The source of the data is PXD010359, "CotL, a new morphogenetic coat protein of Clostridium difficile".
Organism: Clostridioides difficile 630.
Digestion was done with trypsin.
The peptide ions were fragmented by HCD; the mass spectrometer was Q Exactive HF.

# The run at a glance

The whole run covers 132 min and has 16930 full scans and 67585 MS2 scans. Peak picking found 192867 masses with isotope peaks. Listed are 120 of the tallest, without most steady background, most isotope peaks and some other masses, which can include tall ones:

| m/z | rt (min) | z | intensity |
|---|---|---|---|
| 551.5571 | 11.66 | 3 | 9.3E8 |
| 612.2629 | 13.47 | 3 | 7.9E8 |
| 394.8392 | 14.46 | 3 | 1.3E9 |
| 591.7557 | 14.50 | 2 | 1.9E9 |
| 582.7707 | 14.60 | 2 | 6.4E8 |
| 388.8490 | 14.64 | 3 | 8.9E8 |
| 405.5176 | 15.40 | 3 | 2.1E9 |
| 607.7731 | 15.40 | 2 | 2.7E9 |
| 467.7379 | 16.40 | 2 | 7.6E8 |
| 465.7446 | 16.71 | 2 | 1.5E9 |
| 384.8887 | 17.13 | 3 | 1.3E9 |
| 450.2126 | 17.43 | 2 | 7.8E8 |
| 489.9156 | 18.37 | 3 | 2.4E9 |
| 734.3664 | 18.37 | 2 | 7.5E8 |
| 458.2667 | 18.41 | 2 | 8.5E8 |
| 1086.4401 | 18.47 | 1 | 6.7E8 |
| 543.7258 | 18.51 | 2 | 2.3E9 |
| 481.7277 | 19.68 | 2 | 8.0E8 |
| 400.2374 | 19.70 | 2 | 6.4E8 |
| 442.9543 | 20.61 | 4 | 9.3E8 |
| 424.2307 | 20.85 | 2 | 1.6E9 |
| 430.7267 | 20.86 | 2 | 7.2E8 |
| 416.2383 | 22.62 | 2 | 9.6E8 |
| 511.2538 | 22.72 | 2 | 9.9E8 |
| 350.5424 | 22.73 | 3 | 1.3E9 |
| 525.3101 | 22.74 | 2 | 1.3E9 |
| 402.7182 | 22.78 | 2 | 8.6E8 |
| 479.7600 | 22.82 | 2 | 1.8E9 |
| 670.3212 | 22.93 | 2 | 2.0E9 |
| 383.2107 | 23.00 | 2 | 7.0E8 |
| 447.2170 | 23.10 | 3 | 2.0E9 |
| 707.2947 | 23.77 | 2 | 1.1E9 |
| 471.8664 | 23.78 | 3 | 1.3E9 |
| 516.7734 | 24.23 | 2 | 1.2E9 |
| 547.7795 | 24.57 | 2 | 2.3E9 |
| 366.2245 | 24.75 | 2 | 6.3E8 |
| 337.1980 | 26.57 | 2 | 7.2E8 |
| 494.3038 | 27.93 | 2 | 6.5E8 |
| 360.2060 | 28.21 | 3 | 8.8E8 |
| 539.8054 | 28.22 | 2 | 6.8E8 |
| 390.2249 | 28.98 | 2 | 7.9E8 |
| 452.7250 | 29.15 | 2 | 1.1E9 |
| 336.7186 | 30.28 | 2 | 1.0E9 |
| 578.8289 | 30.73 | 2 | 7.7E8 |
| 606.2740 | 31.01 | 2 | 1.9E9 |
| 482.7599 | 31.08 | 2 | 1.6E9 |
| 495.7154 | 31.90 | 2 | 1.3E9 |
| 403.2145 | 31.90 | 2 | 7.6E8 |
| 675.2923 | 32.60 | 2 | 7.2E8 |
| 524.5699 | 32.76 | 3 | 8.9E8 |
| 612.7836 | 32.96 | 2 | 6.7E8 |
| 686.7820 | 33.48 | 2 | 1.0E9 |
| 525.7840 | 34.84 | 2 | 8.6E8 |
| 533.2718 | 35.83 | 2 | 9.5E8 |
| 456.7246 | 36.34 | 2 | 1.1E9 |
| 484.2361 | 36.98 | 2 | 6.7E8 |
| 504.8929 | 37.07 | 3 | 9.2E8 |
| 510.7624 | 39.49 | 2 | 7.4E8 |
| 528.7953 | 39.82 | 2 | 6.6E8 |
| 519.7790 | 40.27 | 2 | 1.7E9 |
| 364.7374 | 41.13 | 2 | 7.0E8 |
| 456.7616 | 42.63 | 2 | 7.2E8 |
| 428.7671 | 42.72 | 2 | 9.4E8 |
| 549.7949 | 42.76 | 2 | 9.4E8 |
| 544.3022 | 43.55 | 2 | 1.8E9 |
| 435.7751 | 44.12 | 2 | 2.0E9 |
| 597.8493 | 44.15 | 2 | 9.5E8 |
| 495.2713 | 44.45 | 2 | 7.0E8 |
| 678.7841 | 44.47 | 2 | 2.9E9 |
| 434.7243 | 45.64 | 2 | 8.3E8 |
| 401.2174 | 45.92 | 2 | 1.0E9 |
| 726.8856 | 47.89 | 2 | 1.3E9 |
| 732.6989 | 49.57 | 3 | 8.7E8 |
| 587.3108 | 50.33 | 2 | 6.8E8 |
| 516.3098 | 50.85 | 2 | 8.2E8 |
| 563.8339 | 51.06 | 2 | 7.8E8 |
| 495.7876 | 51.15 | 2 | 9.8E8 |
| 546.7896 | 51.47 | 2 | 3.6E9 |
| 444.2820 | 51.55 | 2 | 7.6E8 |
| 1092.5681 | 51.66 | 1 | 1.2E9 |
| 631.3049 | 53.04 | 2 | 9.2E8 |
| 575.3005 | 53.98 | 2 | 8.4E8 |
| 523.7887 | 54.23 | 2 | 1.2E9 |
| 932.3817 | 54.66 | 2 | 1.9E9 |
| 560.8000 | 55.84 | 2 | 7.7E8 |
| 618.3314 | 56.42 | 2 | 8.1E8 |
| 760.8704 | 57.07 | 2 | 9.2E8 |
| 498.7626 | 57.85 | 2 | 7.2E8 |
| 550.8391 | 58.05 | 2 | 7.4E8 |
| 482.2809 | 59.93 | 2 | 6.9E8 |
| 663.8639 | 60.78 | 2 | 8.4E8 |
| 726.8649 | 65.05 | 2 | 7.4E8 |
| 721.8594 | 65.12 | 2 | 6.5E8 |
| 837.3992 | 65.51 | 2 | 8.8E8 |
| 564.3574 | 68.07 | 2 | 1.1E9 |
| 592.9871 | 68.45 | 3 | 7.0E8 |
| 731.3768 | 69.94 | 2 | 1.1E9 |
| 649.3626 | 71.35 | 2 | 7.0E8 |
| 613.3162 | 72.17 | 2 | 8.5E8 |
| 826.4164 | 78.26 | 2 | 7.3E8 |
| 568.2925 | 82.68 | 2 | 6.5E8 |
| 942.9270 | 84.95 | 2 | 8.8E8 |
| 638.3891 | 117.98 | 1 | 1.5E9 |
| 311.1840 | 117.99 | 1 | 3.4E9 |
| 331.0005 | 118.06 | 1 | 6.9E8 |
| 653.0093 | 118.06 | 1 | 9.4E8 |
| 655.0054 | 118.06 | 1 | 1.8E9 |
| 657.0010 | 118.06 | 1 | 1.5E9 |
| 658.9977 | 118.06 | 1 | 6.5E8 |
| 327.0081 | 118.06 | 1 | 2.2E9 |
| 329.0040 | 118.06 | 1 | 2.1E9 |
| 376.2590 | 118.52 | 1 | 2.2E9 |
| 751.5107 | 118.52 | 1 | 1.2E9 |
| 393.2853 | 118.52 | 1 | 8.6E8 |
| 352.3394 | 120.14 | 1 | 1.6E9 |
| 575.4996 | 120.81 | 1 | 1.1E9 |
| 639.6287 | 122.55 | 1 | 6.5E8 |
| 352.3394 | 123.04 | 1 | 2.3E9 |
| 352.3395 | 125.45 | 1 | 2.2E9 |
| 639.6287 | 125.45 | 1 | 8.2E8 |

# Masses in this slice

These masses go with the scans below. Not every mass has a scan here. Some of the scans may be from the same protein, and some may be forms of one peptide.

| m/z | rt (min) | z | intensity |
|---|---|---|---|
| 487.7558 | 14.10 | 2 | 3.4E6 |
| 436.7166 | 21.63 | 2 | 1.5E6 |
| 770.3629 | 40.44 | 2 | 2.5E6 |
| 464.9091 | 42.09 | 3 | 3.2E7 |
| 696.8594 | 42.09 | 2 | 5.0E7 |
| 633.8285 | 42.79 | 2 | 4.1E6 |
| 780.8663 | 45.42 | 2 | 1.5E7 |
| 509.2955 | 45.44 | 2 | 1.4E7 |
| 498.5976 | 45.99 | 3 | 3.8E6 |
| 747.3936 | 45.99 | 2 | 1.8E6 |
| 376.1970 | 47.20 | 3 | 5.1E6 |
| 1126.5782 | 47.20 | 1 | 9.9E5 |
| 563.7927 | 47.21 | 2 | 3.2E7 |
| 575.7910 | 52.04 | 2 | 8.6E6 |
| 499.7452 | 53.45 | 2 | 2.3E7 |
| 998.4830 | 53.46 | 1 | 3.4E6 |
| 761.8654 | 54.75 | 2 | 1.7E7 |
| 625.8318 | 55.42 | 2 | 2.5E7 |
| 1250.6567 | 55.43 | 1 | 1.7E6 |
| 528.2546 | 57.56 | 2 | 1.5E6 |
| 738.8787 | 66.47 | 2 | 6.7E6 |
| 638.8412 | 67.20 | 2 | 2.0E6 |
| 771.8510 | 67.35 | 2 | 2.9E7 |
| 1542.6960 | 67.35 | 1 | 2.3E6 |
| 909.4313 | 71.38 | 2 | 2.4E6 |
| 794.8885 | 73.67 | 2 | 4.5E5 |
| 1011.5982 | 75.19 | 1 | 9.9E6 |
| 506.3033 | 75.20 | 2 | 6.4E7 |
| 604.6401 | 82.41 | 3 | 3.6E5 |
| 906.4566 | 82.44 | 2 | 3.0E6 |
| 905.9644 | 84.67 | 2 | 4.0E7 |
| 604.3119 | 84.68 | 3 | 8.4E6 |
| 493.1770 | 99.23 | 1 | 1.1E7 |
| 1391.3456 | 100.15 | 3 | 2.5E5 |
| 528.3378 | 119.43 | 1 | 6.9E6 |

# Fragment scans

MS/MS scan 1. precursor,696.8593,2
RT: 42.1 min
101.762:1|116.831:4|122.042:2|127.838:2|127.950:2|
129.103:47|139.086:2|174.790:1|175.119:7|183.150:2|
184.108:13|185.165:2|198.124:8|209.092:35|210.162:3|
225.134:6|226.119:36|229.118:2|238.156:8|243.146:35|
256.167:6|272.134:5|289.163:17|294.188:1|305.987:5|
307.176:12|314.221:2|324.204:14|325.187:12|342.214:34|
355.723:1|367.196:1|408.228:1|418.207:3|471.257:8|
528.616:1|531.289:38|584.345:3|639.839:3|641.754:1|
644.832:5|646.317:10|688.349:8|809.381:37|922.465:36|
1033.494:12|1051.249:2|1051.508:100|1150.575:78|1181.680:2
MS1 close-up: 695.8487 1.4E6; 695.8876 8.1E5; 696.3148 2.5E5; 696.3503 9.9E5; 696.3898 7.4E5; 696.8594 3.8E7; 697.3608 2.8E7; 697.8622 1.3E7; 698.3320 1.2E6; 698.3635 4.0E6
Interpreted peaks: y1 175.12 | b2-H2O 225.13 | b2-NH3 226.12 | internal VE 229.12 | b2 243.15 | y2-NH3 272.13 | y2 289.16 | a3 314.22 | b3-H2O 324.20 | b3-NH3 325.19 | b3 342.21 | y3 418.21 | b4 471.26 | y4 531.29 | b5 584.35 | y10 2+ 639.84 | y5 646.32 | precursor-NH3 2+ 688.35 | y6 809.38 | y7 922.47 | y8-H2O 1033.49 | y8 1051.51 | y9 1150.58
Peptide: NKVEIYDLENR [99%]

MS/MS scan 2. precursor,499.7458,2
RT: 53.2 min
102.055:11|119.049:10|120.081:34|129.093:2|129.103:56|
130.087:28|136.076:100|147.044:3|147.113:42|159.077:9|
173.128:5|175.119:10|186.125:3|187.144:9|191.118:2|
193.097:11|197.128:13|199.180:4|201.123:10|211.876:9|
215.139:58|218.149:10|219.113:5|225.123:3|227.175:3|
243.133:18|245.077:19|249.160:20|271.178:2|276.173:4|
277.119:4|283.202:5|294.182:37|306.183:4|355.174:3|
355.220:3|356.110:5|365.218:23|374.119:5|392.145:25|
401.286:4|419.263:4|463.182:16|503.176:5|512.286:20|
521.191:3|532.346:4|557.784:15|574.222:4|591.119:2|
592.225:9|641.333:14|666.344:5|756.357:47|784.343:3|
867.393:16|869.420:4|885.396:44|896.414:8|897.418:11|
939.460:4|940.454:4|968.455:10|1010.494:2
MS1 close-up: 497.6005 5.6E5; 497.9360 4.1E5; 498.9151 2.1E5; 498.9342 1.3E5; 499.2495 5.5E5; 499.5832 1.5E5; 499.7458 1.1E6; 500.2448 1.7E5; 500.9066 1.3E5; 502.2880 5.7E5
Interpreted peaks: imm. E 102.06 | imm. F 120.08 | y1-H2O 129.10 | y1-NH3 130.09 | y1 147.11 | internal FA-CO 191.12 | a2 215.14 | internal FA 219.11 | b2-H2O 225.12 | b2 243.13 | internal ED 245.08 | y2-H2O 276.17 | internal EF 277.12 | y2 294.18 | internal EDE-H2O 356.11 | y3 365.22 | internal EDE 374.12 | internal DEF 392.15 | internal DEFA 463.18 | y4 512.29 | internal EDEF 521.19 | y5 641.33 | y6 756.36 | y7-H2O 867.39 | y7 885.40
Peptide: IEDEFAFK [99%]

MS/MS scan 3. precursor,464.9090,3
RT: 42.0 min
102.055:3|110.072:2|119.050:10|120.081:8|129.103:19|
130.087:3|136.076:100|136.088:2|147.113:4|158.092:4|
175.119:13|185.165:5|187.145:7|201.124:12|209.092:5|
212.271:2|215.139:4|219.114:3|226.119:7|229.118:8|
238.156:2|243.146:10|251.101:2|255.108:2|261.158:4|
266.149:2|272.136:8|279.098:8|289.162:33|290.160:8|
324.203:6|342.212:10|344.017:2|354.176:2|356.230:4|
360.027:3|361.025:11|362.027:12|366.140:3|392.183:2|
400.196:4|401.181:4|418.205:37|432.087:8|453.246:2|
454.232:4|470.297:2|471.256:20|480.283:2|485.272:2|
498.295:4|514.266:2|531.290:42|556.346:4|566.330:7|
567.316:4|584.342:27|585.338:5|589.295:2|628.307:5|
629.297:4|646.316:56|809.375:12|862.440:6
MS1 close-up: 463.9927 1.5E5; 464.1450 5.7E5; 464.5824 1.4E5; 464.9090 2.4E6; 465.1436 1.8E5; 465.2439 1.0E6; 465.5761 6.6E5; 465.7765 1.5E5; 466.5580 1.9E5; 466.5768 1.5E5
The same neutral mass as scan 1, at another charge and at about the same time. Shared peaks include scan 1's b4, b5, y1, y2, y3, y4, y5 and y6.
Interpreted peaks: imm. E 102.06 | imm. Y 136.08 | y1-NH3 158.09 | y1 175.12 | internal VE-CO 201.12 | b2-NH3 226.12 | internal VE 229.12 | b2 243.15 | internal YD-CO 251.10 | y4 2+ 266.15 | y2-NH3 272.14 | internal YD 279.10 | y2 289.16 | b3-H2O 324.20 | b3 342.21 | internal IYD 392.18 | y3-H2O 400.20 | y3-NH3 401.18 | y3 418.21 | b4-H2O 453.25 | b4-NH3 454.23 | internal KVEI 470.30 | b4 471.26 | y4-NH3 514.27 | y4 531.29 | a5 556.35 | b5-H2O 566.33 | b5-NH3 567.32 | b5 584.34 | y5-H2O 628.31 | y5-NH3 629.30 | y5 646.32 | y6 809.38 | b7 862.44
Peptide: NKVEIYDLENR [99%]

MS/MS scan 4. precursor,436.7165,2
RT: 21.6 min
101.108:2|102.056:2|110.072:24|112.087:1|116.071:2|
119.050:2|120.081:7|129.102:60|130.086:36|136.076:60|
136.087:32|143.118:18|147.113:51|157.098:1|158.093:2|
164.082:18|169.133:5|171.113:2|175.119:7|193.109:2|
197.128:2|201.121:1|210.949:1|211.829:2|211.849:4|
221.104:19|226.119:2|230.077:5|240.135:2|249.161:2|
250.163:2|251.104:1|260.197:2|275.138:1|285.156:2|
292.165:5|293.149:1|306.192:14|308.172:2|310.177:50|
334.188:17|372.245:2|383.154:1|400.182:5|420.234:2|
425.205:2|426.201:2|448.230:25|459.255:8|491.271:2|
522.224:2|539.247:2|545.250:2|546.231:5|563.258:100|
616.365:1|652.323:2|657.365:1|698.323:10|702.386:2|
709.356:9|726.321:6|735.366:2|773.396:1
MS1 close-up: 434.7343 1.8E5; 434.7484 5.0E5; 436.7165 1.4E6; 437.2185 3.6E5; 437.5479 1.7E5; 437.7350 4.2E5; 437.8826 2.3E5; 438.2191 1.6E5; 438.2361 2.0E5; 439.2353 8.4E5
Interpreted peaks: imm. K 101.11 | imm. H 110.07 | y1-H2O 129.10 | y1-NH3 130.09 | imm. Y 136.08 | a1 136.09 | internal GI-CO 143.12 | y1 147.11 | b1 164.08 | internal GI 171.11 | a2 193.11 | b2 221.10 | internal ND 230.08 | internal GIN 285.16 | y2-H2O 292.17 | y2-NH3 293.15 | a3 306.19 | y2 310.18 | b3 334.19 | internal GIND 400.18 | a4 420.23 | y3 425.21 | b4 448.23 | y4-NH3 522.22 | y4 539.25 | b5-H2O 545.25 | b5-NH3 546.23 | b5 563.26 | a6 698.32 | y6 709.36 | b6 726.32
Peptide: (+26)-HGINDYK [45%]; alternatively (+26)-HGLNDYK [45%]
The I/L forms fit the peaks equally well.

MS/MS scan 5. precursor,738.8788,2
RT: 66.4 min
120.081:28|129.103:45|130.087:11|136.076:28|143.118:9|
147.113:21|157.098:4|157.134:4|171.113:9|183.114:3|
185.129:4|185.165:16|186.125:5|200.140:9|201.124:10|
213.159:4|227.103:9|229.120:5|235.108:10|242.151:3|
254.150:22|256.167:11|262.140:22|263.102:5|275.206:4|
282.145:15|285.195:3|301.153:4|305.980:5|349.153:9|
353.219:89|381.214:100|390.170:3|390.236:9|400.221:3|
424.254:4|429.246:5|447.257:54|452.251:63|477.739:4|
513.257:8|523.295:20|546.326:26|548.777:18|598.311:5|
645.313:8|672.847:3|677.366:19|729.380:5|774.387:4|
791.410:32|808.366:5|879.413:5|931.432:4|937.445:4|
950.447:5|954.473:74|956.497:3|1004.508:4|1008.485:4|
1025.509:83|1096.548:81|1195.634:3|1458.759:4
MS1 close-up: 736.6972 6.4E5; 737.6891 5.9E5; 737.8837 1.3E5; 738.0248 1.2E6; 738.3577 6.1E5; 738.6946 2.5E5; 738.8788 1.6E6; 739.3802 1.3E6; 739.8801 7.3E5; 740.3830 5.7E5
Interpreted peaks: y1-H2O 129.10 | y1-NH3 130.09 | imm. Y 136.08 | internal GI-CO 143.12 | y1 147.11 | internal VG 157.10 | internal GI 171.11 | internal IV-CO 185.17 | internal GK 186.13 | internal IV 213.16 | internal AY 235.11 | internal VAA 242.15 | a3 254.15 | y2 262.14 | b3 282.15 | internal VGK 285.20 | internal GKD 301.15 | internal AYN 349.15 | a4 353.22 | b4 381.21 | y3 390.24 | internal VGKD 400.22 | a5 424.25 | y4-H2O 429.25 | y4 447.26 | b5 452.25 | y8 2+ 477.74 | y9 2+ 513.26 | y5 546.33 | y10 2+ 548.78 | y11 2+ 598.31 | y6 677.37 | y7-NH3 774.39 | y7 791.41 | b9 931.43 | y8-NH3 937.45 | y8 954.47 | y9-NH3 1008.49 | y9 1025.51 | y10 1096.55
Peptide: (pyro)-QGIVAAYNMVGKDK [99%]

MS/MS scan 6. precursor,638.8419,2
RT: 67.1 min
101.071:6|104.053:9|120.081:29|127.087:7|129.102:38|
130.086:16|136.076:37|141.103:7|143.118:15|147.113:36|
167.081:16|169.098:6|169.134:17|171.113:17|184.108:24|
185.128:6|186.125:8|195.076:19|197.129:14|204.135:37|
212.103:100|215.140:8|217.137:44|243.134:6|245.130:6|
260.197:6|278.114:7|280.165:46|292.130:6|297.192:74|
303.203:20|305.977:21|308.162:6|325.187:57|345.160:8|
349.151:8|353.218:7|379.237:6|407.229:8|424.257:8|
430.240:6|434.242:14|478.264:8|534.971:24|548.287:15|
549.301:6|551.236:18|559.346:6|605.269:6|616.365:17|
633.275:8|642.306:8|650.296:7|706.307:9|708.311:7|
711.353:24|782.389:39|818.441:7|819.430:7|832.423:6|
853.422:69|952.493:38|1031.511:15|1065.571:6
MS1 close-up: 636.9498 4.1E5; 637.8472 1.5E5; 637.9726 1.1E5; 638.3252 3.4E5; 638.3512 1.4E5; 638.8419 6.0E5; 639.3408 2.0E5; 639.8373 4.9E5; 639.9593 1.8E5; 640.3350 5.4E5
Interpreted peaks: imm. Q 101.07 | imm. M 104.05 | a1 127.09 | y1-H2O 129.10 | y1-NH3 130.09 | imm. Y 136.08 | internal GI-CO 143.12 | y1 147.11 | internal GI 171.11 | a2 184.11 | y2-H2O 186.13 | b2-NH3 195.08 | y2 204.14 | b2 212.10 | internal YN 278.11 | a3 297.19 | y3 303.20 | b3-NH3 308.16 | b3 325.19 | internal NMV 345.16 | internal AYN 349.15 | b4-NH3 407.23 | b4 424.26 | y4 434.24 | b5-NH3 478.26 | y5 548.29 | b6-NH3 549.30 | y6 711.35 | y7 782.39 | y8 853.42 | y9 952.49 | y10 1065.57
Peptide: (+26)-QGIVAAYNMVGK [75%]

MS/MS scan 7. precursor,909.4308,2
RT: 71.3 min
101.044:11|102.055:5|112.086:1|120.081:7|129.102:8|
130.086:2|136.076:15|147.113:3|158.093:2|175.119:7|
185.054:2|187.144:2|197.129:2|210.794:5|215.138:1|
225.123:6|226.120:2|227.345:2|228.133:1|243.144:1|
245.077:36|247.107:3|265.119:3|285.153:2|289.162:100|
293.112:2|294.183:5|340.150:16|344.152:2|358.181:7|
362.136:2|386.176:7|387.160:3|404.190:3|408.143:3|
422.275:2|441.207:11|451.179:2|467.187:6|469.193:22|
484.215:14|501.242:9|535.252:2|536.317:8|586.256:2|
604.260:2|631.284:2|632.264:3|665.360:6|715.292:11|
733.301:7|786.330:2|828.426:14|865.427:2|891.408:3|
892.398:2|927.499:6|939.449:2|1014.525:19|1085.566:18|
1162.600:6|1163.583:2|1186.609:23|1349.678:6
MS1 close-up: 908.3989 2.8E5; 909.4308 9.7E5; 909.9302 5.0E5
Interpreted peaks: imm. E 102.06 | imm. F 120.08 | y1-H2O 129.10 | y1-NH3 130.09 | imm. Y 136.08 | y1 147.11 | a2 197.13 | b2 225.12 | internal NK 243.14 | internal DE 245.08 | internal YT-H2O 247.11 | internal YT 265.12 | internal EY 293.11 | y2 294.18 | b3 340.15 | internal DEY 408.14 | y3 422.28 | b4-H2O 451.18 | b4 469.19 | internal YENK 535.25 | y4 536.32 | a5 604.26 | b5 632.26 | y5 665.36 | b6-H2O 715.29 | b6 733.30 | b7-H2O 786.33 | y6 828.43 | y7 927.50 | y8 1014.53 | y9 1085.57 | y10 1186.61 | y11 1349.68
Peptide: (pyro)-QLDEYTASVYENKFK [99%]

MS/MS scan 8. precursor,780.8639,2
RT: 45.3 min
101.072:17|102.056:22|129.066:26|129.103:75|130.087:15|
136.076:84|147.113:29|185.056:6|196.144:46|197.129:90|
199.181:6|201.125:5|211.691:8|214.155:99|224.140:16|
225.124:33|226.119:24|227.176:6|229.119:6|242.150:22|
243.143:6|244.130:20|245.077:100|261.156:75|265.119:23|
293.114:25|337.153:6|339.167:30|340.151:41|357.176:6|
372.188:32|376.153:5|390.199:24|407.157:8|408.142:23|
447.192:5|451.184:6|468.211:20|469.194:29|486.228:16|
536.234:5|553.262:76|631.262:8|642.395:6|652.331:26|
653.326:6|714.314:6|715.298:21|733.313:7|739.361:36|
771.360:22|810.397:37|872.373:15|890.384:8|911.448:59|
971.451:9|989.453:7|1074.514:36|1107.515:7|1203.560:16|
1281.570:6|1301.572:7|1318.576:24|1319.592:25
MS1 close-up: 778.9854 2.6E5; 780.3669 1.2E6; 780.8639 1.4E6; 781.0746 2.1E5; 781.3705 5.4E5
Interpreted peaks: a1 101.07 | imm. E 102.06 | y1-H2O 129.10 | y1-NH3 130.09 | imm. Y 136.08 | y1 147.11 | internal LD-CO 201.13 | a2 214.16 | b2-H2O 224.14 | b2-NH3 225.12 | internal LD 229.12 | b2 242.15 | y2-H2O 243.14 | y2-NH3 244.13 | internal DE 245.08 | y2 261.16 | internal YT 265.12 | internal EY 293.11 | b3-H2O 339.17 | b3-NH3 340.15 | b3 357.18 | y3-H2O 372.19 | y3 390.20 | internal YEN 407.16 | internal DEY 408.14 | b4-H2O 468.21 | b4-NH3 469.19 | y4-NH3 536.23 | y4 553.26 | y5 652.33 | b6-NH3 733.31 | y6 739.36 | precursor-H2O 2+ 771.36 | y7 810.40 | b8-H2O 890.38 | y8 911.45 | b9-H2O 989.45 | y9 1074.51 | y10 1203.56 | b11-H2O 1281.57 | y11 1318.58
Peptide: QLDEYTASVYENK as its M+1 isotope [99%]

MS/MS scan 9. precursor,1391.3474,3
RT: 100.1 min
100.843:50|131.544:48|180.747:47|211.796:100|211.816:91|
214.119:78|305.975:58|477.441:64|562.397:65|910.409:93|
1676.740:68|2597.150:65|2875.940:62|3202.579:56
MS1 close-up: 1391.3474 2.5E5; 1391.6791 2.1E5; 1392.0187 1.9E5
Interpreted peaks: b2 214.12 | y8 910.41
Peptide: NVTGVAFSN(deam)GEVLDADMVIVATGVKPNADFLDGTGIEYDR as its M+1 isotope [20%]; alternatively NVTGVAFSNGEVLDADMVIVATGVKPNADFLDGTGIEYDR as its M+2 isotope [5%]; alternatively NVTGVAFSNGEVLDADMVIVATGVKPN(deam)ADFLDGTGIEYDR as its M+1 isotope [5%]
The 1 Da shift has two readings: isotope or deamidation.

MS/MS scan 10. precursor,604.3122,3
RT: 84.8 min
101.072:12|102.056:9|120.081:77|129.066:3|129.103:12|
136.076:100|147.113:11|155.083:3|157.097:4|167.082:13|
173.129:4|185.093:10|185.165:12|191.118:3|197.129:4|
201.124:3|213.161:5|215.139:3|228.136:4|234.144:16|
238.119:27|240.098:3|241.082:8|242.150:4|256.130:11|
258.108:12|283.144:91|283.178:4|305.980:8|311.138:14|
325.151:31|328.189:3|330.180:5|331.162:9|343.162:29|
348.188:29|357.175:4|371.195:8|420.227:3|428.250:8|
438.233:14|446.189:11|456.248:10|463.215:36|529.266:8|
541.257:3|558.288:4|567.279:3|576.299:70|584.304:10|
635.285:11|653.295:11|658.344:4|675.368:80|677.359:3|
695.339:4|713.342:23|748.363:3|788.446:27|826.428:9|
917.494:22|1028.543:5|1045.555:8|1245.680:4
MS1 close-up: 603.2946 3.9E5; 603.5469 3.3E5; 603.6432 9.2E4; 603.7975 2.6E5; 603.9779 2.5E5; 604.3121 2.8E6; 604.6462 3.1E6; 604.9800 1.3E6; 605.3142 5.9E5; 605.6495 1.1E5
Interpreted peaks: imm. Q 101.07 | imm. E 102.06 | imm. F 120.08 | y1-H2O 129.10 | imm. Y 136.08 | y1 147.11 | internal PS-CO 157.10 | internal PS-H2O 167.08 | internal SI-CO 173.13 | internal PS 185.09 | internal IV-CO 185.17 | internal SI 201.12 | internal IV 213.16 | y2 234.14 | internal PSA-H2O 238.12 | internal QE-H2O 240.10 | internal IQ 242.15 | internal PSA 256.13 | internal QE 258.11 | a2 283.14 | b2 311.14 | internal VLD 328.19 | y3-H2O 330.18 | y3-NH3 331.16 | internal LDN 343.16 | y3 348.19 | internal IQE 371.20 | y4-NH3 446.19 | internal PSASI 456.25 | y4 463.22 | y5-H2O 558.29 | y5 576.30 | internal PSASIQ 584.30 | b6-H2O 635.29 | b6 653.30 | y6-NH3 658.34 | y6 675.37 | b7-H2O 748.36 | y7 788.45 | y8 917.49 | y9 1045.56 | y11 1245.68
Peptide: FYPSASIQEIVLDNSK [99%]

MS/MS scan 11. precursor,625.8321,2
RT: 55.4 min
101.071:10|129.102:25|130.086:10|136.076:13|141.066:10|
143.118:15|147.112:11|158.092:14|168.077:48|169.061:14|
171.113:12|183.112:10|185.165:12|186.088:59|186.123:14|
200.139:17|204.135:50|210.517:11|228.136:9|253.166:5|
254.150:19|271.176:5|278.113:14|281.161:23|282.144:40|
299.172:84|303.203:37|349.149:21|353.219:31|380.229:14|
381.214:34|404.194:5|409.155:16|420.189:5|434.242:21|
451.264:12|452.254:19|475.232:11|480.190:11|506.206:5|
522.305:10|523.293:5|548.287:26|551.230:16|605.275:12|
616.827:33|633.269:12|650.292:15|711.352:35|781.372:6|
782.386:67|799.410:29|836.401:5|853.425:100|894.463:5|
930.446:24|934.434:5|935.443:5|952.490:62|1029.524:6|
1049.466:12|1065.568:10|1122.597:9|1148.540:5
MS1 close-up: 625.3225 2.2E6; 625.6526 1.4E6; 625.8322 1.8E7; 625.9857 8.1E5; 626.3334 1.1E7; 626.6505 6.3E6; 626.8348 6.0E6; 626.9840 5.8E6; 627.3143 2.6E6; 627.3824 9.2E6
Interpreted peaks: a1 101.07 | y1-H2O 129.10 | y1-NH3 130.09 | imm. Y 136.08 | internal GI-CO 143.12 | y1 147.11 | a2 158.09 | b2-H2O 168.08 | b2-NH3 169.06 | internal GI 171.11 | b2 186.09 | y2-H2O 186.12 | y2 204.14 | a3 271.18 | internal YN 278.11 | b3-H2O 281.16 | b3-NH3 282.14 | b3 299.17 | y3 303.20 | internal AYN 349.15 | b4-H2O 380.23 | b4-NH3 381.21 | internal YNM 409.16 | internal AAYN 420.19 | y4 434.24 | b5-H2O 451.26 | b5-NH3 452.25 | internal AYNM 480.19 | b6-H2O 522.31 | b6-NH3 523.29 | y5 548.29 | precursor-H2O 2+ 616.83 | y6 711.35 | y7 782.39 | b8-H2O 799.41 | y8-NH3 836.40 | y8 853.43 | b9-H2O 930.45 | y9 952.49 | b10-H2O 1029.52 | y10 1065.57 | y11 1122.60
Peptide: QGIVAAYNMVGK [99%]

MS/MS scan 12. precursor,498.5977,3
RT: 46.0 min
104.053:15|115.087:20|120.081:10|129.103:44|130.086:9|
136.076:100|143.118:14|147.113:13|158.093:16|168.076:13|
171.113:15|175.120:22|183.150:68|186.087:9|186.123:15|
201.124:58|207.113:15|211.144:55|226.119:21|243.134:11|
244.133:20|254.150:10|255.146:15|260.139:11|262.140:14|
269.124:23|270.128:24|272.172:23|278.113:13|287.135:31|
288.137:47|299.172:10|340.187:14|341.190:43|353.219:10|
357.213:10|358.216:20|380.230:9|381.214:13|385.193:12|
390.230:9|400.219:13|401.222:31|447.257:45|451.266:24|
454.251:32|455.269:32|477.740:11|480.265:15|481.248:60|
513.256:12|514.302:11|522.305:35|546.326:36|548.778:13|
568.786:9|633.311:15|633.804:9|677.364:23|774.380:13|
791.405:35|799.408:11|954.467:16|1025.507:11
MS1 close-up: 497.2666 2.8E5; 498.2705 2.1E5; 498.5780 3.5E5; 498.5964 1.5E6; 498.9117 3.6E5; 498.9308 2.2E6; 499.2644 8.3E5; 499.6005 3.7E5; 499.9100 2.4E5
Against scan 5, the neutral mass is about 17.03 Da heavier. The peaks in common include scan 5's y5, y6, y7, y8, y8 2+, y9, y9 2+ and y10 2+. Moved by the same mass: that scan's b3 to 299.17.
Interpreted peaks: imm. M 104.05 | y1-H2O 129.10 | y1-NH3 130.09 | imm. Y 136.08 | y1 147.11 | a2 158.09 | b2-H2O 168.08 | b2 186.09 | y2-H2O 244.13 | y2 262.14 | internal MVG 288.14 | b3 299.17 | b4-H2O 380.23 | b4-NH3 381.21 | y3 390.23 | internal VGKD 400.22 | y4 447.26 | b5-H2O 451.27 | y8 2+ 477.74 | y9 2+ 513.26 | b6-H2O 522.31 | y5 546.33 | y10 2+ 548.78 | y6 677.36 | y7-NH3 774.38 | y7 791.41 | b8-H2O 799.41 | y8 954.47 | y9 1025.51
Peptide: QGIVAAYNMVGKDK [99%]

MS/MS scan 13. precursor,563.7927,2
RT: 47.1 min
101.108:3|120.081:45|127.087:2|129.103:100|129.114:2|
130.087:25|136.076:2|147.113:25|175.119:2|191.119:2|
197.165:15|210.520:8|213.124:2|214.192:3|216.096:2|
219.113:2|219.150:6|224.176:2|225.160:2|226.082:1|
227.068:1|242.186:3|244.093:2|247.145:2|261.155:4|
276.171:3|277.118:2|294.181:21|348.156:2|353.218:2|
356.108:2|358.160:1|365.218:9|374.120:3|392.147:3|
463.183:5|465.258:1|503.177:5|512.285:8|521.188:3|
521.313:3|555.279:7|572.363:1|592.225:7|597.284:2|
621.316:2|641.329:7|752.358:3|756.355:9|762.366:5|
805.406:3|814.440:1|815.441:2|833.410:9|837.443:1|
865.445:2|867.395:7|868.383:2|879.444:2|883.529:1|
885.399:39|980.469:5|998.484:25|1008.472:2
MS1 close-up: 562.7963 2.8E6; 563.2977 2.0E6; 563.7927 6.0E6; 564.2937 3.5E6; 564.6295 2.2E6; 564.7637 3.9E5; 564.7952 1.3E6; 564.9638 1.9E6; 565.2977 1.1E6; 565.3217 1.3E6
Compared with scan 2, this peptide measures about 128.09 Da heavier. Recurring here: scan 2's y1, y2, y3, y4, y5, y6 and y7.
Interpreted peaks: a1 101.11 | imm. F 120.08 | y1-H2O 129.10 | y1-NH3 130.09 | y1 147.11 | internal FA-CO 191.12 | a2 214.19 | internal FA 219.11 | b2-H2O 224.18 | b2-NH3 225.16 | b2 242.19 | y2-H2O 276.17 | internal EF 277.12 | y2 294.18 | internal EFA 348.16 | b3-H2O 353.22 | internal EDE-H2O 356.11 | internal IED 358.16 | y3 365.22 | internal EDE 374.12 | internal DEF 392.15 | internal DEFA 463.18 | y4 512.29 | internal EDEF 521.19 | precursor-NH3 2+ 555.28 | b5-H2O 597.28 | y5 641.33 | y6 756.36 | b6 762.37 | a7 805.41 | b7 833.41 | y7-H2O 867.40 | y7 885.40 | b8 980.47 | y8 998.48
Peptide: KIEDEFAFK [99%]

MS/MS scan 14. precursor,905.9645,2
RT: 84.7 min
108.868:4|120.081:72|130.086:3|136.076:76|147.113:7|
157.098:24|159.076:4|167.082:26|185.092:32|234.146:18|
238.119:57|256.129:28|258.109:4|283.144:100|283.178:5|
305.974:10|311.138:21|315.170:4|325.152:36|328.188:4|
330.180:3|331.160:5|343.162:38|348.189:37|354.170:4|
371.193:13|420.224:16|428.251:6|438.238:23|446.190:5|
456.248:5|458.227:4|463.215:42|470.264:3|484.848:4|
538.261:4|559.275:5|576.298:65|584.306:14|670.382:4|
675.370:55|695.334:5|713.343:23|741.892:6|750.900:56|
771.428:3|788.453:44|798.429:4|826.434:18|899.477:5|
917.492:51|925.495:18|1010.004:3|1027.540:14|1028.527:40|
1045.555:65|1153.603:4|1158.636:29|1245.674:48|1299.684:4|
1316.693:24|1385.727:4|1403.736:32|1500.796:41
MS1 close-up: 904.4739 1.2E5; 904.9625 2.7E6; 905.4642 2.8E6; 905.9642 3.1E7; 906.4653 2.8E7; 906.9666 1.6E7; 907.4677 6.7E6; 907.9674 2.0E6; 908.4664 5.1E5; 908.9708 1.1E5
The same neutral mass as scan 10, at another charge and at about the same time. Recurring here: scan 10's y3, y4, y5, y6, y7, y8, y9 and y11.
Interpreted peaks: imm. F 120.08 | y1-NH3 130.09 | imm. Y 136.08 | y1 147.11 | internal PS-CO 157.10 | internal SA 159.08 | internal PS-H2O 167.08 | internal PS 185.09 | y2 234.15 | internal PSA-H2O 238.12 | internal PSA 256.13 | internal QE 258.11 | a2 283.14 | b2 311.14 | internal VLD 328.19 | y3-H2O 330.18 | y3-NH3 331.16 | internal LDN 343.16 | y3 348.19 | internal IQE 371.19 | y4-NH3 446.19 | internal PSASI 456.25 | internal SIQE 458.23 | y4 463.22 | internal QEIV 470.26 | y5-NH3 559.28 | y5 576.30 | internal PSASIQ 584.31 | y6 675.37 | y14-H2O 2+ 741.89 | y14 2+ 750.90 | y7-NH3 771.43 | y7 788.45 | y8-H2O 899.48 | y8 917.49 | y9-H2O 1027.54 | y9-NH3 1028.53 | y9 1045.56 | y10 1158.64 | y11 1245.67 | y12-NH3 1299.68 | y12 1316.69 | y13-H2O 1385.73 | y13 1403.74 | y14 1500.80
Peptide: FYPSASIQEIVLDNSK [99%]

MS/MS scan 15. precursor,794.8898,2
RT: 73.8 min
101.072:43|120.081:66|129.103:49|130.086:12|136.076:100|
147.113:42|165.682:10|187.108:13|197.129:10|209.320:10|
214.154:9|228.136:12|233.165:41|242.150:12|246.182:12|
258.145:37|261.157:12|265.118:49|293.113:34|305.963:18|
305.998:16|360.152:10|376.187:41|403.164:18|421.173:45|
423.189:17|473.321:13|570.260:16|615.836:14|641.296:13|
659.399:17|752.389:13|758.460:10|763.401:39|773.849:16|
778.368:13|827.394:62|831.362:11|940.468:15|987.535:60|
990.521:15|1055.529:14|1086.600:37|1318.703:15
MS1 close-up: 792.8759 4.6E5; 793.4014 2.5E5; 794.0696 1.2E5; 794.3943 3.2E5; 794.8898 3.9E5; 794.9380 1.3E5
Interpreted peaks: imm. Q 101.07 | imm. F 120.08 | y1-H2O 129.10 | y1-NH3 130.09 | imm. Y 136.08 | y1 147.11 | internal SV 187.11 | internal QL-CO 214.15 | internal LN 228.14 | internal QL 242.15 | y2-H2O 258.15 | a2 265.12 | b2 293.11 | b3-H2O 403.16 | b3 421.17 | y3 423.19 | y4 570.26 | y5 641.30 | y7-CH4SO 763.40 | y7 827.39 | y8 940.47 | y9-CH4SO 990.52
Peptide: YEQLNISVAFM(ox)EK as its M+1 isotope [99%]

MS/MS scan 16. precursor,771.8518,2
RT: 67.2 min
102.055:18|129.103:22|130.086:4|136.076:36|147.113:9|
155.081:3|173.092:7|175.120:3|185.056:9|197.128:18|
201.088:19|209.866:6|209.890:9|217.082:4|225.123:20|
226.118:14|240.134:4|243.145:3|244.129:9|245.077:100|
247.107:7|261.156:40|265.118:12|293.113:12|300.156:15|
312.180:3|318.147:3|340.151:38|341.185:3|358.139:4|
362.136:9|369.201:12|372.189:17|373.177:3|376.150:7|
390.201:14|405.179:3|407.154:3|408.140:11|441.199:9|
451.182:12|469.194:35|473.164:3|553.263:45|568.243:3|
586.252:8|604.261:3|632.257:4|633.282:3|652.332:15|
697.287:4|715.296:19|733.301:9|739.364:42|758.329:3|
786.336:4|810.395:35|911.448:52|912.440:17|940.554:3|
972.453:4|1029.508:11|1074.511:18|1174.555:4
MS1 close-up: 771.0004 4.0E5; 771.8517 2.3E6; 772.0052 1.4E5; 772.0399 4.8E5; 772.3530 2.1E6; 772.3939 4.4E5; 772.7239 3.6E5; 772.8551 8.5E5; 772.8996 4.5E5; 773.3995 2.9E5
Relative to scan 7, this peptide measures about 275.16 Da lighter. Recurring here: scan 7's b2, b3, b4, b5, b6 and y1. Shifted by that mass: scan 7's y4 to 261.16 (y2 here), y5 to 390.20 (y3 here), y6 to 553.26 (y4 here), y7 to 652.33 (y5 here), y8 to 739.36 (y6 here).
Interpreted peaks: imm. E 102.06 | y1-H2O 129.10 | y1-NH3 130.09 | imm. Y 136.08 | y1 147.11 | internal TA-H2O 155.08 | internal TA 173.09 | a2 197.13 | internal DE-CO 217.08 | b2 225.12 | y2-H2O 243.15 | y2-NH3 244.13 | internal DE 245.08 | internal YT-H2O 247.11 | y2 261.16 | internal YT 265.12 | internal EY 293.11 | b3 340.15 | y3-H2O 372.19 | y3 390.20 | internal YEN 407.15 | internal DEY 408.14 | a4 441.20 | b4-H2O 451.18 | b4 469.19 | y4 553.26 | a5 604.26 | b5 632.26 | y5 652.33 | b6-H2O 715.30 | b6 733.30 | y6 739.36 | b7-H2O 786.34 | y7 810.40 | y8 911.45 | y9 1074.51
Peptide: (pyro)-QLDEYTASVYENK [99%]

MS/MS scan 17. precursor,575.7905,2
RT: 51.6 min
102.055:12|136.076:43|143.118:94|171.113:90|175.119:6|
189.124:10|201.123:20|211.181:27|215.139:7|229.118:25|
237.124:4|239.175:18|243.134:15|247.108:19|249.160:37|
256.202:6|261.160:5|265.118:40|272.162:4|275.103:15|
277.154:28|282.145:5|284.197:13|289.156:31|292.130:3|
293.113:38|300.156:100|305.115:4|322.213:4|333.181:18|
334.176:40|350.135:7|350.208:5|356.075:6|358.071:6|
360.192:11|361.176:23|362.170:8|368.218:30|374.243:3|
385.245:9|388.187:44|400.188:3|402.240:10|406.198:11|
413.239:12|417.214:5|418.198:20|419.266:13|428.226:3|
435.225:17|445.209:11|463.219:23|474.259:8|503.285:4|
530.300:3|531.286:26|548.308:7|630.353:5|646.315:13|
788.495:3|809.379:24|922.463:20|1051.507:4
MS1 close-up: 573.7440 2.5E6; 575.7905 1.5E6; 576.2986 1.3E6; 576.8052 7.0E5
Against scan 1, the neutral mass is about 242.14 Da lighter. Shared peaks include that scan's y1, y4, y5, y6, y7 and y8. Moved by the same mass: that scan's b4 to 229.12 (b2 here).
Interpreted peaks: imm. E 102.06 | imm. Y 136.08 | y1 175.12 | a2 201.12 | b2 229.12 | y4 531.29 | y5 646.32 | y6 809.38 | y7 922.46 | y8 1051.51
Peptide: VEIYDLENR [99%]

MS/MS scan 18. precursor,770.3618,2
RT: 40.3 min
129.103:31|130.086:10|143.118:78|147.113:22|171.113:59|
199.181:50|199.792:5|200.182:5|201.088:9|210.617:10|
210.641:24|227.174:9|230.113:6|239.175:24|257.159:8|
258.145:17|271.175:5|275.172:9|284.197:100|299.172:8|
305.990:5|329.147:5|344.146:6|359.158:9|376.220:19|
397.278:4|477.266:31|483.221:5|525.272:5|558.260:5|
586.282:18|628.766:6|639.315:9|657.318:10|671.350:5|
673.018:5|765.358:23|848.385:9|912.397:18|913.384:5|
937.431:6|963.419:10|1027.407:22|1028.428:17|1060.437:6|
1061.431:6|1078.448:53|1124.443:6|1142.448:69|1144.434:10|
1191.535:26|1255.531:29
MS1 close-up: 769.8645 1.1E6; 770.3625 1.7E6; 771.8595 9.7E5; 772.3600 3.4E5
Interpreted peaks: y1-H2O 129.10 | y1-NH3 130.09 | a2 143.12 | y1 147.11 | b2 171.11 | internal II-CO 199.18 | internal II 227.17 | internal QT 230.11 | y2-H2O 257.16 | y2-NH3 258.15 | y2 275.17 | b3 284.20 | internal IDD 344.15 | y3 376.22 | b4 397.28 | y4 477.27 | y6 765.36 | y7 912.40 | y8-CH4SO 963.42 | y9-CH4SO 1078.45 | y9-H2O 1124.44 | y9 1142.45 | y10-CH4SO 1191.54 | y10 1255.53
Peptide: GIIIDDM(ox)C(cam)QTTQK as its M+1 isotope [99%]

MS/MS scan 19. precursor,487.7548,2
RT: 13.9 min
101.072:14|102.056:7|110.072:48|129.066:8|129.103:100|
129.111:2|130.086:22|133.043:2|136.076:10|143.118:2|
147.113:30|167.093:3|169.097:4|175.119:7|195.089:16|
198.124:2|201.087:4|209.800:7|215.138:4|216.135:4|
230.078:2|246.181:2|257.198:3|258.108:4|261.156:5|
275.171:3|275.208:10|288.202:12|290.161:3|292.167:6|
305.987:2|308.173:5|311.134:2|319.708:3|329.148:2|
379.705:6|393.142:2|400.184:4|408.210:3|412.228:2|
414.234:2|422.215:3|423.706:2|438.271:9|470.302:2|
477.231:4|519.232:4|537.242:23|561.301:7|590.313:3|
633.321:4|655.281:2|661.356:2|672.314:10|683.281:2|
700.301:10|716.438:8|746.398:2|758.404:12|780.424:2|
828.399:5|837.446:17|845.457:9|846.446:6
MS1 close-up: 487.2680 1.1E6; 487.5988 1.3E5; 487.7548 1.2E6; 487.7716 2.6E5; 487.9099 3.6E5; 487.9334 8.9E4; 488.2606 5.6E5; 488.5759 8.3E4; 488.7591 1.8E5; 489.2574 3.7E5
Interpreted peaks: imm. H 110.07 | y1-H2O 129.10 | y1-NH3 130.09 | imm. Y 136.08 | y1 147.11 | a2 167.09 | b2 195.09 | internal ND 230.08 | y2-H2O 257.20 | y2 275.21 | b3-H2O 290.16 | internal YK 292.17 | b3 308.17 | internal NDY 393.14 | internal GIND 400.18 | b4 422.22 | y3 438.27 | b5-H2O 519.23 | b5 537.24 | a6 672.31 | b6-NH3 683.28 | b6 700.30 | y6 780.42 | b7 828.40 | y7 837.45
Peptide: HGINDYKK [50%]; alternatively HGLNDYKK [50%]
The I/L forms fit the peaks equally well.

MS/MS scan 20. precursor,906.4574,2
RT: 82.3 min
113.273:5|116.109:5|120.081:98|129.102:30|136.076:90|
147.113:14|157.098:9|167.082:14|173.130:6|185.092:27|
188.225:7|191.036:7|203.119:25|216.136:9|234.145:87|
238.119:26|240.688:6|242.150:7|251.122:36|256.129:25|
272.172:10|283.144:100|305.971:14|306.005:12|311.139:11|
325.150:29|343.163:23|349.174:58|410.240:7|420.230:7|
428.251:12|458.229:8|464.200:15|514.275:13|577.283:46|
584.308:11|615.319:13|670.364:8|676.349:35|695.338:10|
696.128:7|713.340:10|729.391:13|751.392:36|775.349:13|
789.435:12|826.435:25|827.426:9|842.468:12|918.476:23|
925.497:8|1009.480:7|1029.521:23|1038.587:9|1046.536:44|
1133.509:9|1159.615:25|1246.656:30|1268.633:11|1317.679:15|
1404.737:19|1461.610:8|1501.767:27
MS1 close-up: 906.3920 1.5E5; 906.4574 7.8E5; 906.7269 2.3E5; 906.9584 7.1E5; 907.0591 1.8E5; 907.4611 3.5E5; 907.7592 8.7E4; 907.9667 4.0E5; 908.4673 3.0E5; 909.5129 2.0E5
Relative to scan 10, the neutral mass is about 0.99 Da heavier. The peaks in common include scan 10's b2, y1 and y2. Shifted by that mass: that scan's y3 to 349.17, y4 to 464.20, y5 to 577.28, y6 to 676.35, y7 to 789.44.
Interpreted peaks: imm. F 120.08 | y1-H2O 129.10 | imm. Y 136.08 | y1 147.11 | internal PS-CO 157.10 | internal PS-H2O 167.08 | internal PS 185.09 | y2-H2O 216.14 | y2 234.15 | internal PSA-H2O 238.12 | internal IQ 242.15 | internal PSA 256.13 | a2 283.14 | b2 311.14 | internal PSAS 343.16 | y3 349.17 | y4 464.20 | y5 577.28 | internal PSASIQ 584.31 | y11-NH3 2+ 615.32 | y6 676.35 | y14 2+ 751.39 | y7 789.44 | y8 918.48 | y9-NH3 1029.52 | y9 1046.54 | y10 1159.62 | y11 1246.66 | y12 1317.68 | y13 1404.74 | y14 1501.77
Peptide: FYPSASIQEIVLDN(deam)SK [99%]

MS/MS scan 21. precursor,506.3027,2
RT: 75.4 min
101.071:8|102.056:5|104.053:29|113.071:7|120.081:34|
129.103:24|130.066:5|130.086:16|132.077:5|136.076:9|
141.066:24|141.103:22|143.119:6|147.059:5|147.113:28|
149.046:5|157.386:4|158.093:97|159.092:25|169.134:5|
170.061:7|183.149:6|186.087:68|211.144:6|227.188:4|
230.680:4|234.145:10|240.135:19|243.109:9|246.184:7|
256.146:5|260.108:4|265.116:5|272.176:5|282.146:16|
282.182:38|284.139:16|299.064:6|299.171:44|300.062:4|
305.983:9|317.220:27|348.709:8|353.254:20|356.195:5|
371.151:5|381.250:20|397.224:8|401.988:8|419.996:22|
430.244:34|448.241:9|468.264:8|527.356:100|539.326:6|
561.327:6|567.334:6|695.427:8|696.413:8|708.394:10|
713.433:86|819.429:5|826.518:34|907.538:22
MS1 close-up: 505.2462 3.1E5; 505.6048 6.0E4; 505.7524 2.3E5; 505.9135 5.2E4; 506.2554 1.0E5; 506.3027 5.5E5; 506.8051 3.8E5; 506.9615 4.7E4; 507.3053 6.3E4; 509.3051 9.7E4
Interpreted peaks: y1-H2O 129.10 | y1-NH3 130.09 | y1 147.11 | a2 158.09 | imm. W 159.09 | internal PL-CO 183.15 | b2 186.09 | internal PL 211.14 | y2 246.18 | internal WP-CO 256.15 | b3-NH3 282.15 | internal PLA 282.18 | internal WP 284.14 | b3 299.17 | y3 317.22 | y6-NH3 2+ 348.71 | internal PLAV 381.25 | internal IWP 397.22 | internal AIWP 468.26 | y5 527.36 | y6-NH3 696.41 | y6 713.43 | y7 826.52
Peptide: NAIWPLAVK [99%]

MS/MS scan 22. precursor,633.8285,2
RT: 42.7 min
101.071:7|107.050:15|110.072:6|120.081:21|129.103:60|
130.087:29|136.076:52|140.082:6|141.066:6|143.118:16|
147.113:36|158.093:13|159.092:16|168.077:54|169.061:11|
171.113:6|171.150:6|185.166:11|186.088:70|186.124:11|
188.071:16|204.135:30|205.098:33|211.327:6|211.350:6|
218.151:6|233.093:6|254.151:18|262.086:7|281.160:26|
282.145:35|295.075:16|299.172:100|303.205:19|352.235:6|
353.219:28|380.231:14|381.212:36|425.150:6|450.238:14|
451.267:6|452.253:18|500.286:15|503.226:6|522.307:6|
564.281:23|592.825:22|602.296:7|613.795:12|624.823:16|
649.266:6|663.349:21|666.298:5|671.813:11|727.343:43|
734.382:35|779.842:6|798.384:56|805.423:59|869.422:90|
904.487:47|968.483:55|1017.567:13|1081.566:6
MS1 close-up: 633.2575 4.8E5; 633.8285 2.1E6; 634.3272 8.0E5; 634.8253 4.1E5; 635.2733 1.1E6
Relative to scan 11, this peptide measures about 15.99 Da heavier. Recurring here: that scan's b2, b3, y1, y2 and y3. Moved by the same mass: scan 11's y4 to 450.24, y5 to 564.28, y6 to 727.34, y7 to 798.38, y8 to 869.42.
Interpreted peaks: a1 101.07 | y1-H2O 129.10 | y1-NH3 130.09 | imm. Y 136.08 | internal GI-CO 143.12 | y1 147.11 | a2 158.09 | b2-H2O 168.08 | b2-NH3 169.06 | internal GI 171.11 | b2 186.09 | y2-H2O 186.12 | y2 204.14 | internal NM(ox) 262.09 | b3-H2O 281.16 | b3-NH3 282.15 | b3 299.17 | y3 303.21 | b4-H2O 380.23 | b4-NH3 381.21 | internal YNM(ox) 425.15 | y4 450.24 | b5-H2O 451.27 | b5-NH3 452.25 | y5-CH4SO 500.29 | b6-H2O 522.31 | y5 564.28 | precursor-H2O 2+ 624.82 | y6-CH4SO 663.35 | y6 727.34 | y7-CH4SO 734.38 | y7 798.38 | y8-CH4SO 805.42 | y8 869.42 | y9-CH4SO 904.49 | y9 968.48 | y10 1081.57
Peptide: QGIVAAYNM(ox)VGK [99%]

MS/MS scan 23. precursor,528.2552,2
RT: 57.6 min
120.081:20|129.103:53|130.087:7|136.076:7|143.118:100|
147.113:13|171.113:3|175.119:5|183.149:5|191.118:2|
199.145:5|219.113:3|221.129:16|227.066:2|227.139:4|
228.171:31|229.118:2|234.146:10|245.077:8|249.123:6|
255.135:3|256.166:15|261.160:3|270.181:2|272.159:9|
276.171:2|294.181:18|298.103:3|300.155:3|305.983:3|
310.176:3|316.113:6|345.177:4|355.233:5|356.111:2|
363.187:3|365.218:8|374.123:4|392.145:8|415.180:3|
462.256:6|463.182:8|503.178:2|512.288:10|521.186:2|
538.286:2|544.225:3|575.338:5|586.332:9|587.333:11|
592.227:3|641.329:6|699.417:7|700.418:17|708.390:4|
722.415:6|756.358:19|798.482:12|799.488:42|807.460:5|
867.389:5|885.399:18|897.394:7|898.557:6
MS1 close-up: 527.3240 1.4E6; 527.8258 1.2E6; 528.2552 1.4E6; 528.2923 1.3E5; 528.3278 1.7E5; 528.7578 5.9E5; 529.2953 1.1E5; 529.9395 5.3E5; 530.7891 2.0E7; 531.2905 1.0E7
Relative to scan 2, this peptide measures about 57.02 Da heavier. Recurring here: that scan's y1, y2, y3, y4, y5, y6 and y7. Moved by the same mass: scan 2's b2 to 300.16.
Interpreted peaks: imm. F 120.08 | y1-H2O 129.10 | y1-NH3 130.09 | a1 143.12 | y1 147.11 | b1 171.11 | a2 272.16 | y2-H2O 276.17 | y2 294.18 | b2 300.16 | y3 365.22 | internal DEF 392.15 | b3 415.18 | internal DEFA 463.18 | y4 512.29 | internal EDEF 521.19 | b4 544.23 | y5 641.33 | y6 756.36 | y7-H2O 867.39 | y7 885.40
Peptide: (cam)-IEDEFAFK [90%]

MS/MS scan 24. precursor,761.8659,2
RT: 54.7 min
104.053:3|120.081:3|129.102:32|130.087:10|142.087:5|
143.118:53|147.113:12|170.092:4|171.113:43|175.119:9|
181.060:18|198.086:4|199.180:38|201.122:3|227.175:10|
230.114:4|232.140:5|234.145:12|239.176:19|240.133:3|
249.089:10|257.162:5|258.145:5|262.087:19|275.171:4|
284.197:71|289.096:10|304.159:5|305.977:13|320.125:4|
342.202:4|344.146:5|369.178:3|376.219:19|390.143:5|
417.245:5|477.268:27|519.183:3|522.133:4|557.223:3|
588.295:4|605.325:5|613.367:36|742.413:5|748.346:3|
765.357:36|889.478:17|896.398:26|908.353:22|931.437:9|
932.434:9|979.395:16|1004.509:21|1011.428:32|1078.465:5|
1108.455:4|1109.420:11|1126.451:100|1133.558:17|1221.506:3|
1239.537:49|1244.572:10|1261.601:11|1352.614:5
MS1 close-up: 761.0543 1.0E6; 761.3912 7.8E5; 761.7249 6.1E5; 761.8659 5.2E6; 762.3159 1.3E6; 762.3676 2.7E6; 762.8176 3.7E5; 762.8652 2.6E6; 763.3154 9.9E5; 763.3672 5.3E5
Interpreted peaks: imm. M 104.05 | y1-H2O 129.10 | y1-NH3 130.09 | a2 143.12 | y1 147.11 | b2 171.11 | internal II-CO 199.18 | internal II 227.18 | internal QT 230.11 | y2-H2O 257.16 | y2-NH3 258.15 | y2 275.17 | b3 284.20 | internal C(cam)Q 289.10 | internal IID 342.20 | internal IDD 344.15 | y3 376.22 | internal C(cam)QT 390.14 | y4 477.27 | internal DDMC(cam) 522.13 | y5-NH3 588.30 | y5 605.33 | y6 765.36 | y7 896.40 | y8 1011.43 | y9-NH3 1109.42 | y9 1126.45 | y10 1239.54 | y11 1352.61
Peptide: GIIIDDMC(cam)QTTQK [99%]

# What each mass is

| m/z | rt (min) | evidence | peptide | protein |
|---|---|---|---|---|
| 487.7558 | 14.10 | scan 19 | HGINDYKK (I or L uncertain) | Oxidoreductase, NAD/FAD binding subunit (Q18CR6) |
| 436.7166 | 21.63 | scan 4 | (+26)-HGINDYK (I or L uncertain) | Oxidoreductase, NAD/FAD binding subunit (Q18CR6) |
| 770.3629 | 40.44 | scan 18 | GIIIDDM(ox)C(cam)QTTQK as its M+1 isotope | Oxidoreductase, NAD/FAD binding subunit (Q18CR6) |
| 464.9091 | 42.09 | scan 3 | NKVEIYDLENR | Oxidoreductase, NAD/FAD binding subunit (Q18CR6) |
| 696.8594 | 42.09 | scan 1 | NKVEIYDLENR | Oxidoreductase, NAD/FAD binding subunit (Q18CR6) |
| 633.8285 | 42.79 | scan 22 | QGIVAAYNM(ox)VGK | Oxidoreductase, NAD/FAD binding subunit (Q18CR6) |
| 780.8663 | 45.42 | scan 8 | QLDEYTASVYENK as its M+1 isotope | Oxidoreductase, NAD/FAD binding subunit (Q18CR6) |
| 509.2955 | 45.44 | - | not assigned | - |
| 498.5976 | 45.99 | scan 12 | QGIVAAYNMVGKDK | Oxidoreductase, NAD/FAD binding subunit (Q18CR6) |
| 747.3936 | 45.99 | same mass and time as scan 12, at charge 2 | QGIVAAYNMVGKDK | Oxidoreductase, NAD/FAD binding subunit (Q18CR6) |
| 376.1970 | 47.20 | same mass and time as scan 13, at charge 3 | KIEDEFAFK | Oxidoreductase, NAD/FAD binding subunit (Q18CR6) |
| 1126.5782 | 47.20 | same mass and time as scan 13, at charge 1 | KIEDEFAFK | Oxidoreductase, NAD/FAD binding subunit (Q18CR6) |
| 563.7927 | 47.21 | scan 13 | KIEDEFAFK | Oxidoreductase, NAD/FAD binding subunit (Q18CR6) |
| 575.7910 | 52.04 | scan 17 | VEIYDLENR | Oxidoreductase, NAD/FAD binding subunit (Q18CR6) |
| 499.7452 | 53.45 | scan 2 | IEDEFAFK | Oxidoreductase, NAD/FAD binding subunit (Q18CR6) |
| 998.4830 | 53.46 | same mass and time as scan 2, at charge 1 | IEDEFAFK | Oxidoreductase, NAD/FAD binding subunit (Q18CR6) |
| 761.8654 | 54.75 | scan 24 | GIIIDDMC(cam)QTTQK | Oxidoreductase, NAD/FAD binding subunit (Q18CR6) |
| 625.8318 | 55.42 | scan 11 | QGIVAAYNMVGK | Oxidoreductase, NAD/FAD binding subunit (Q18CR6) |
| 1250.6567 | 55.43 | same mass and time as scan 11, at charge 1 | QGIVAAYNMVGK | Oxidoreductase, NAD/FAD binding subunit (Q18CR6) |
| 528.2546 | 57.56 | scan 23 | (cam)-IEDEFAFK | Oxidoreductase, NAD/FAD binding subunit (Q18CR6) |
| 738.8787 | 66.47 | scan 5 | (pyro)-QGIVAAYNMVGKDK | Oxidoreductase, NAD/FAD binding subunit (Q18CR6) |
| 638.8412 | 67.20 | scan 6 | (+26)-QGIVAAYNMVGK (uncertain) | Oxidoreductase, NAD/FAD binding subunit (Q18CR6), if the peptide is right |
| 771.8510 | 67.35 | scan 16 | (pyro)-QLDEYTASVYENK | Oxidoreductase, NAD/FAD binding subunit (Q18CR6) |
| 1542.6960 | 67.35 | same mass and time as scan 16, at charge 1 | (pyro)-QLDEYTASVYENK | Oxidoreductase, NAD/FAD binding subunit (Q18CR6) |
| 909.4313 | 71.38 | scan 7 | (pyro)-QLDEYTASVYENKFK | Oxidoreductase, NAD/FAD binding subunit (Q18CR6) |
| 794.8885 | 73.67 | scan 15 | YEQLNISVAFM(ox)EK as its M+1 isotope | Oxidoreductase, NAD/FAD binding subunit (Q18CR6) |
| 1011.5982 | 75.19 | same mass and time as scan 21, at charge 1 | NAIWPLAVK | Oxidoreductase, NAD/FAD binding subunit (Q18CR6) |
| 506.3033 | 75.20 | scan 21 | NAIWPLAVK | Oxidoreductase, NAD/FAD binding subunit (Q18CR6) |
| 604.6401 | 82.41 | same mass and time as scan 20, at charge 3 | FYPSASIQEIVLDN(deam)SK | Oxidoreductase, NAD/FAD binding subunit (Q18CR6) |
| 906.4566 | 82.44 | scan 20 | FYPSASIQEIVLDN(deam)SK | Oxidoreductase, NAD/FAD binding subunit (Q18CR6) |
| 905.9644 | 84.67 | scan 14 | FYPSASIQEIVLDNSK | Oxidoreductase, NAD/FAD binding subunit (Q18CR6) |
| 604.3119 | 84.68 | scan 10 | FYPSASIQEIVLDNSK | Oxidoreductase, NAD/FAD binding subunit (Q18CR6) |
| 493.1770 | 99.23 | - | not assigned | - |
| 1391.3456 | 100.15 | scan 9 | NVTGVAFSN(deam)GEVLDADMVIVATGVKPNADFLDGTGIEYDR as its M+1 isotope (only a guess) | Oxidoreductase, NAD/FAD binding subunit (Q18CR6), if the peptide is right |
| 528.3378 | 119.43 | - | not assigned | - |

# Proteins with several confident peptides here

- Scans 1, 2, 3, 4, 5, 7, 8, 10, 11, 12, 13, 14, 15, 16, 17, 18, 19, 20, 21, 22, 23 and 24: 14 peptides of Oxidoreductase, NAD/FAD binding subunit (CD630_01760, Q18CR6). These scans cover residues 162-174, 180-194, 200-215, 256-268, 280-311, 340-347 and 376-386 of its 408 residues. Scans 6 and 9 may belong here too.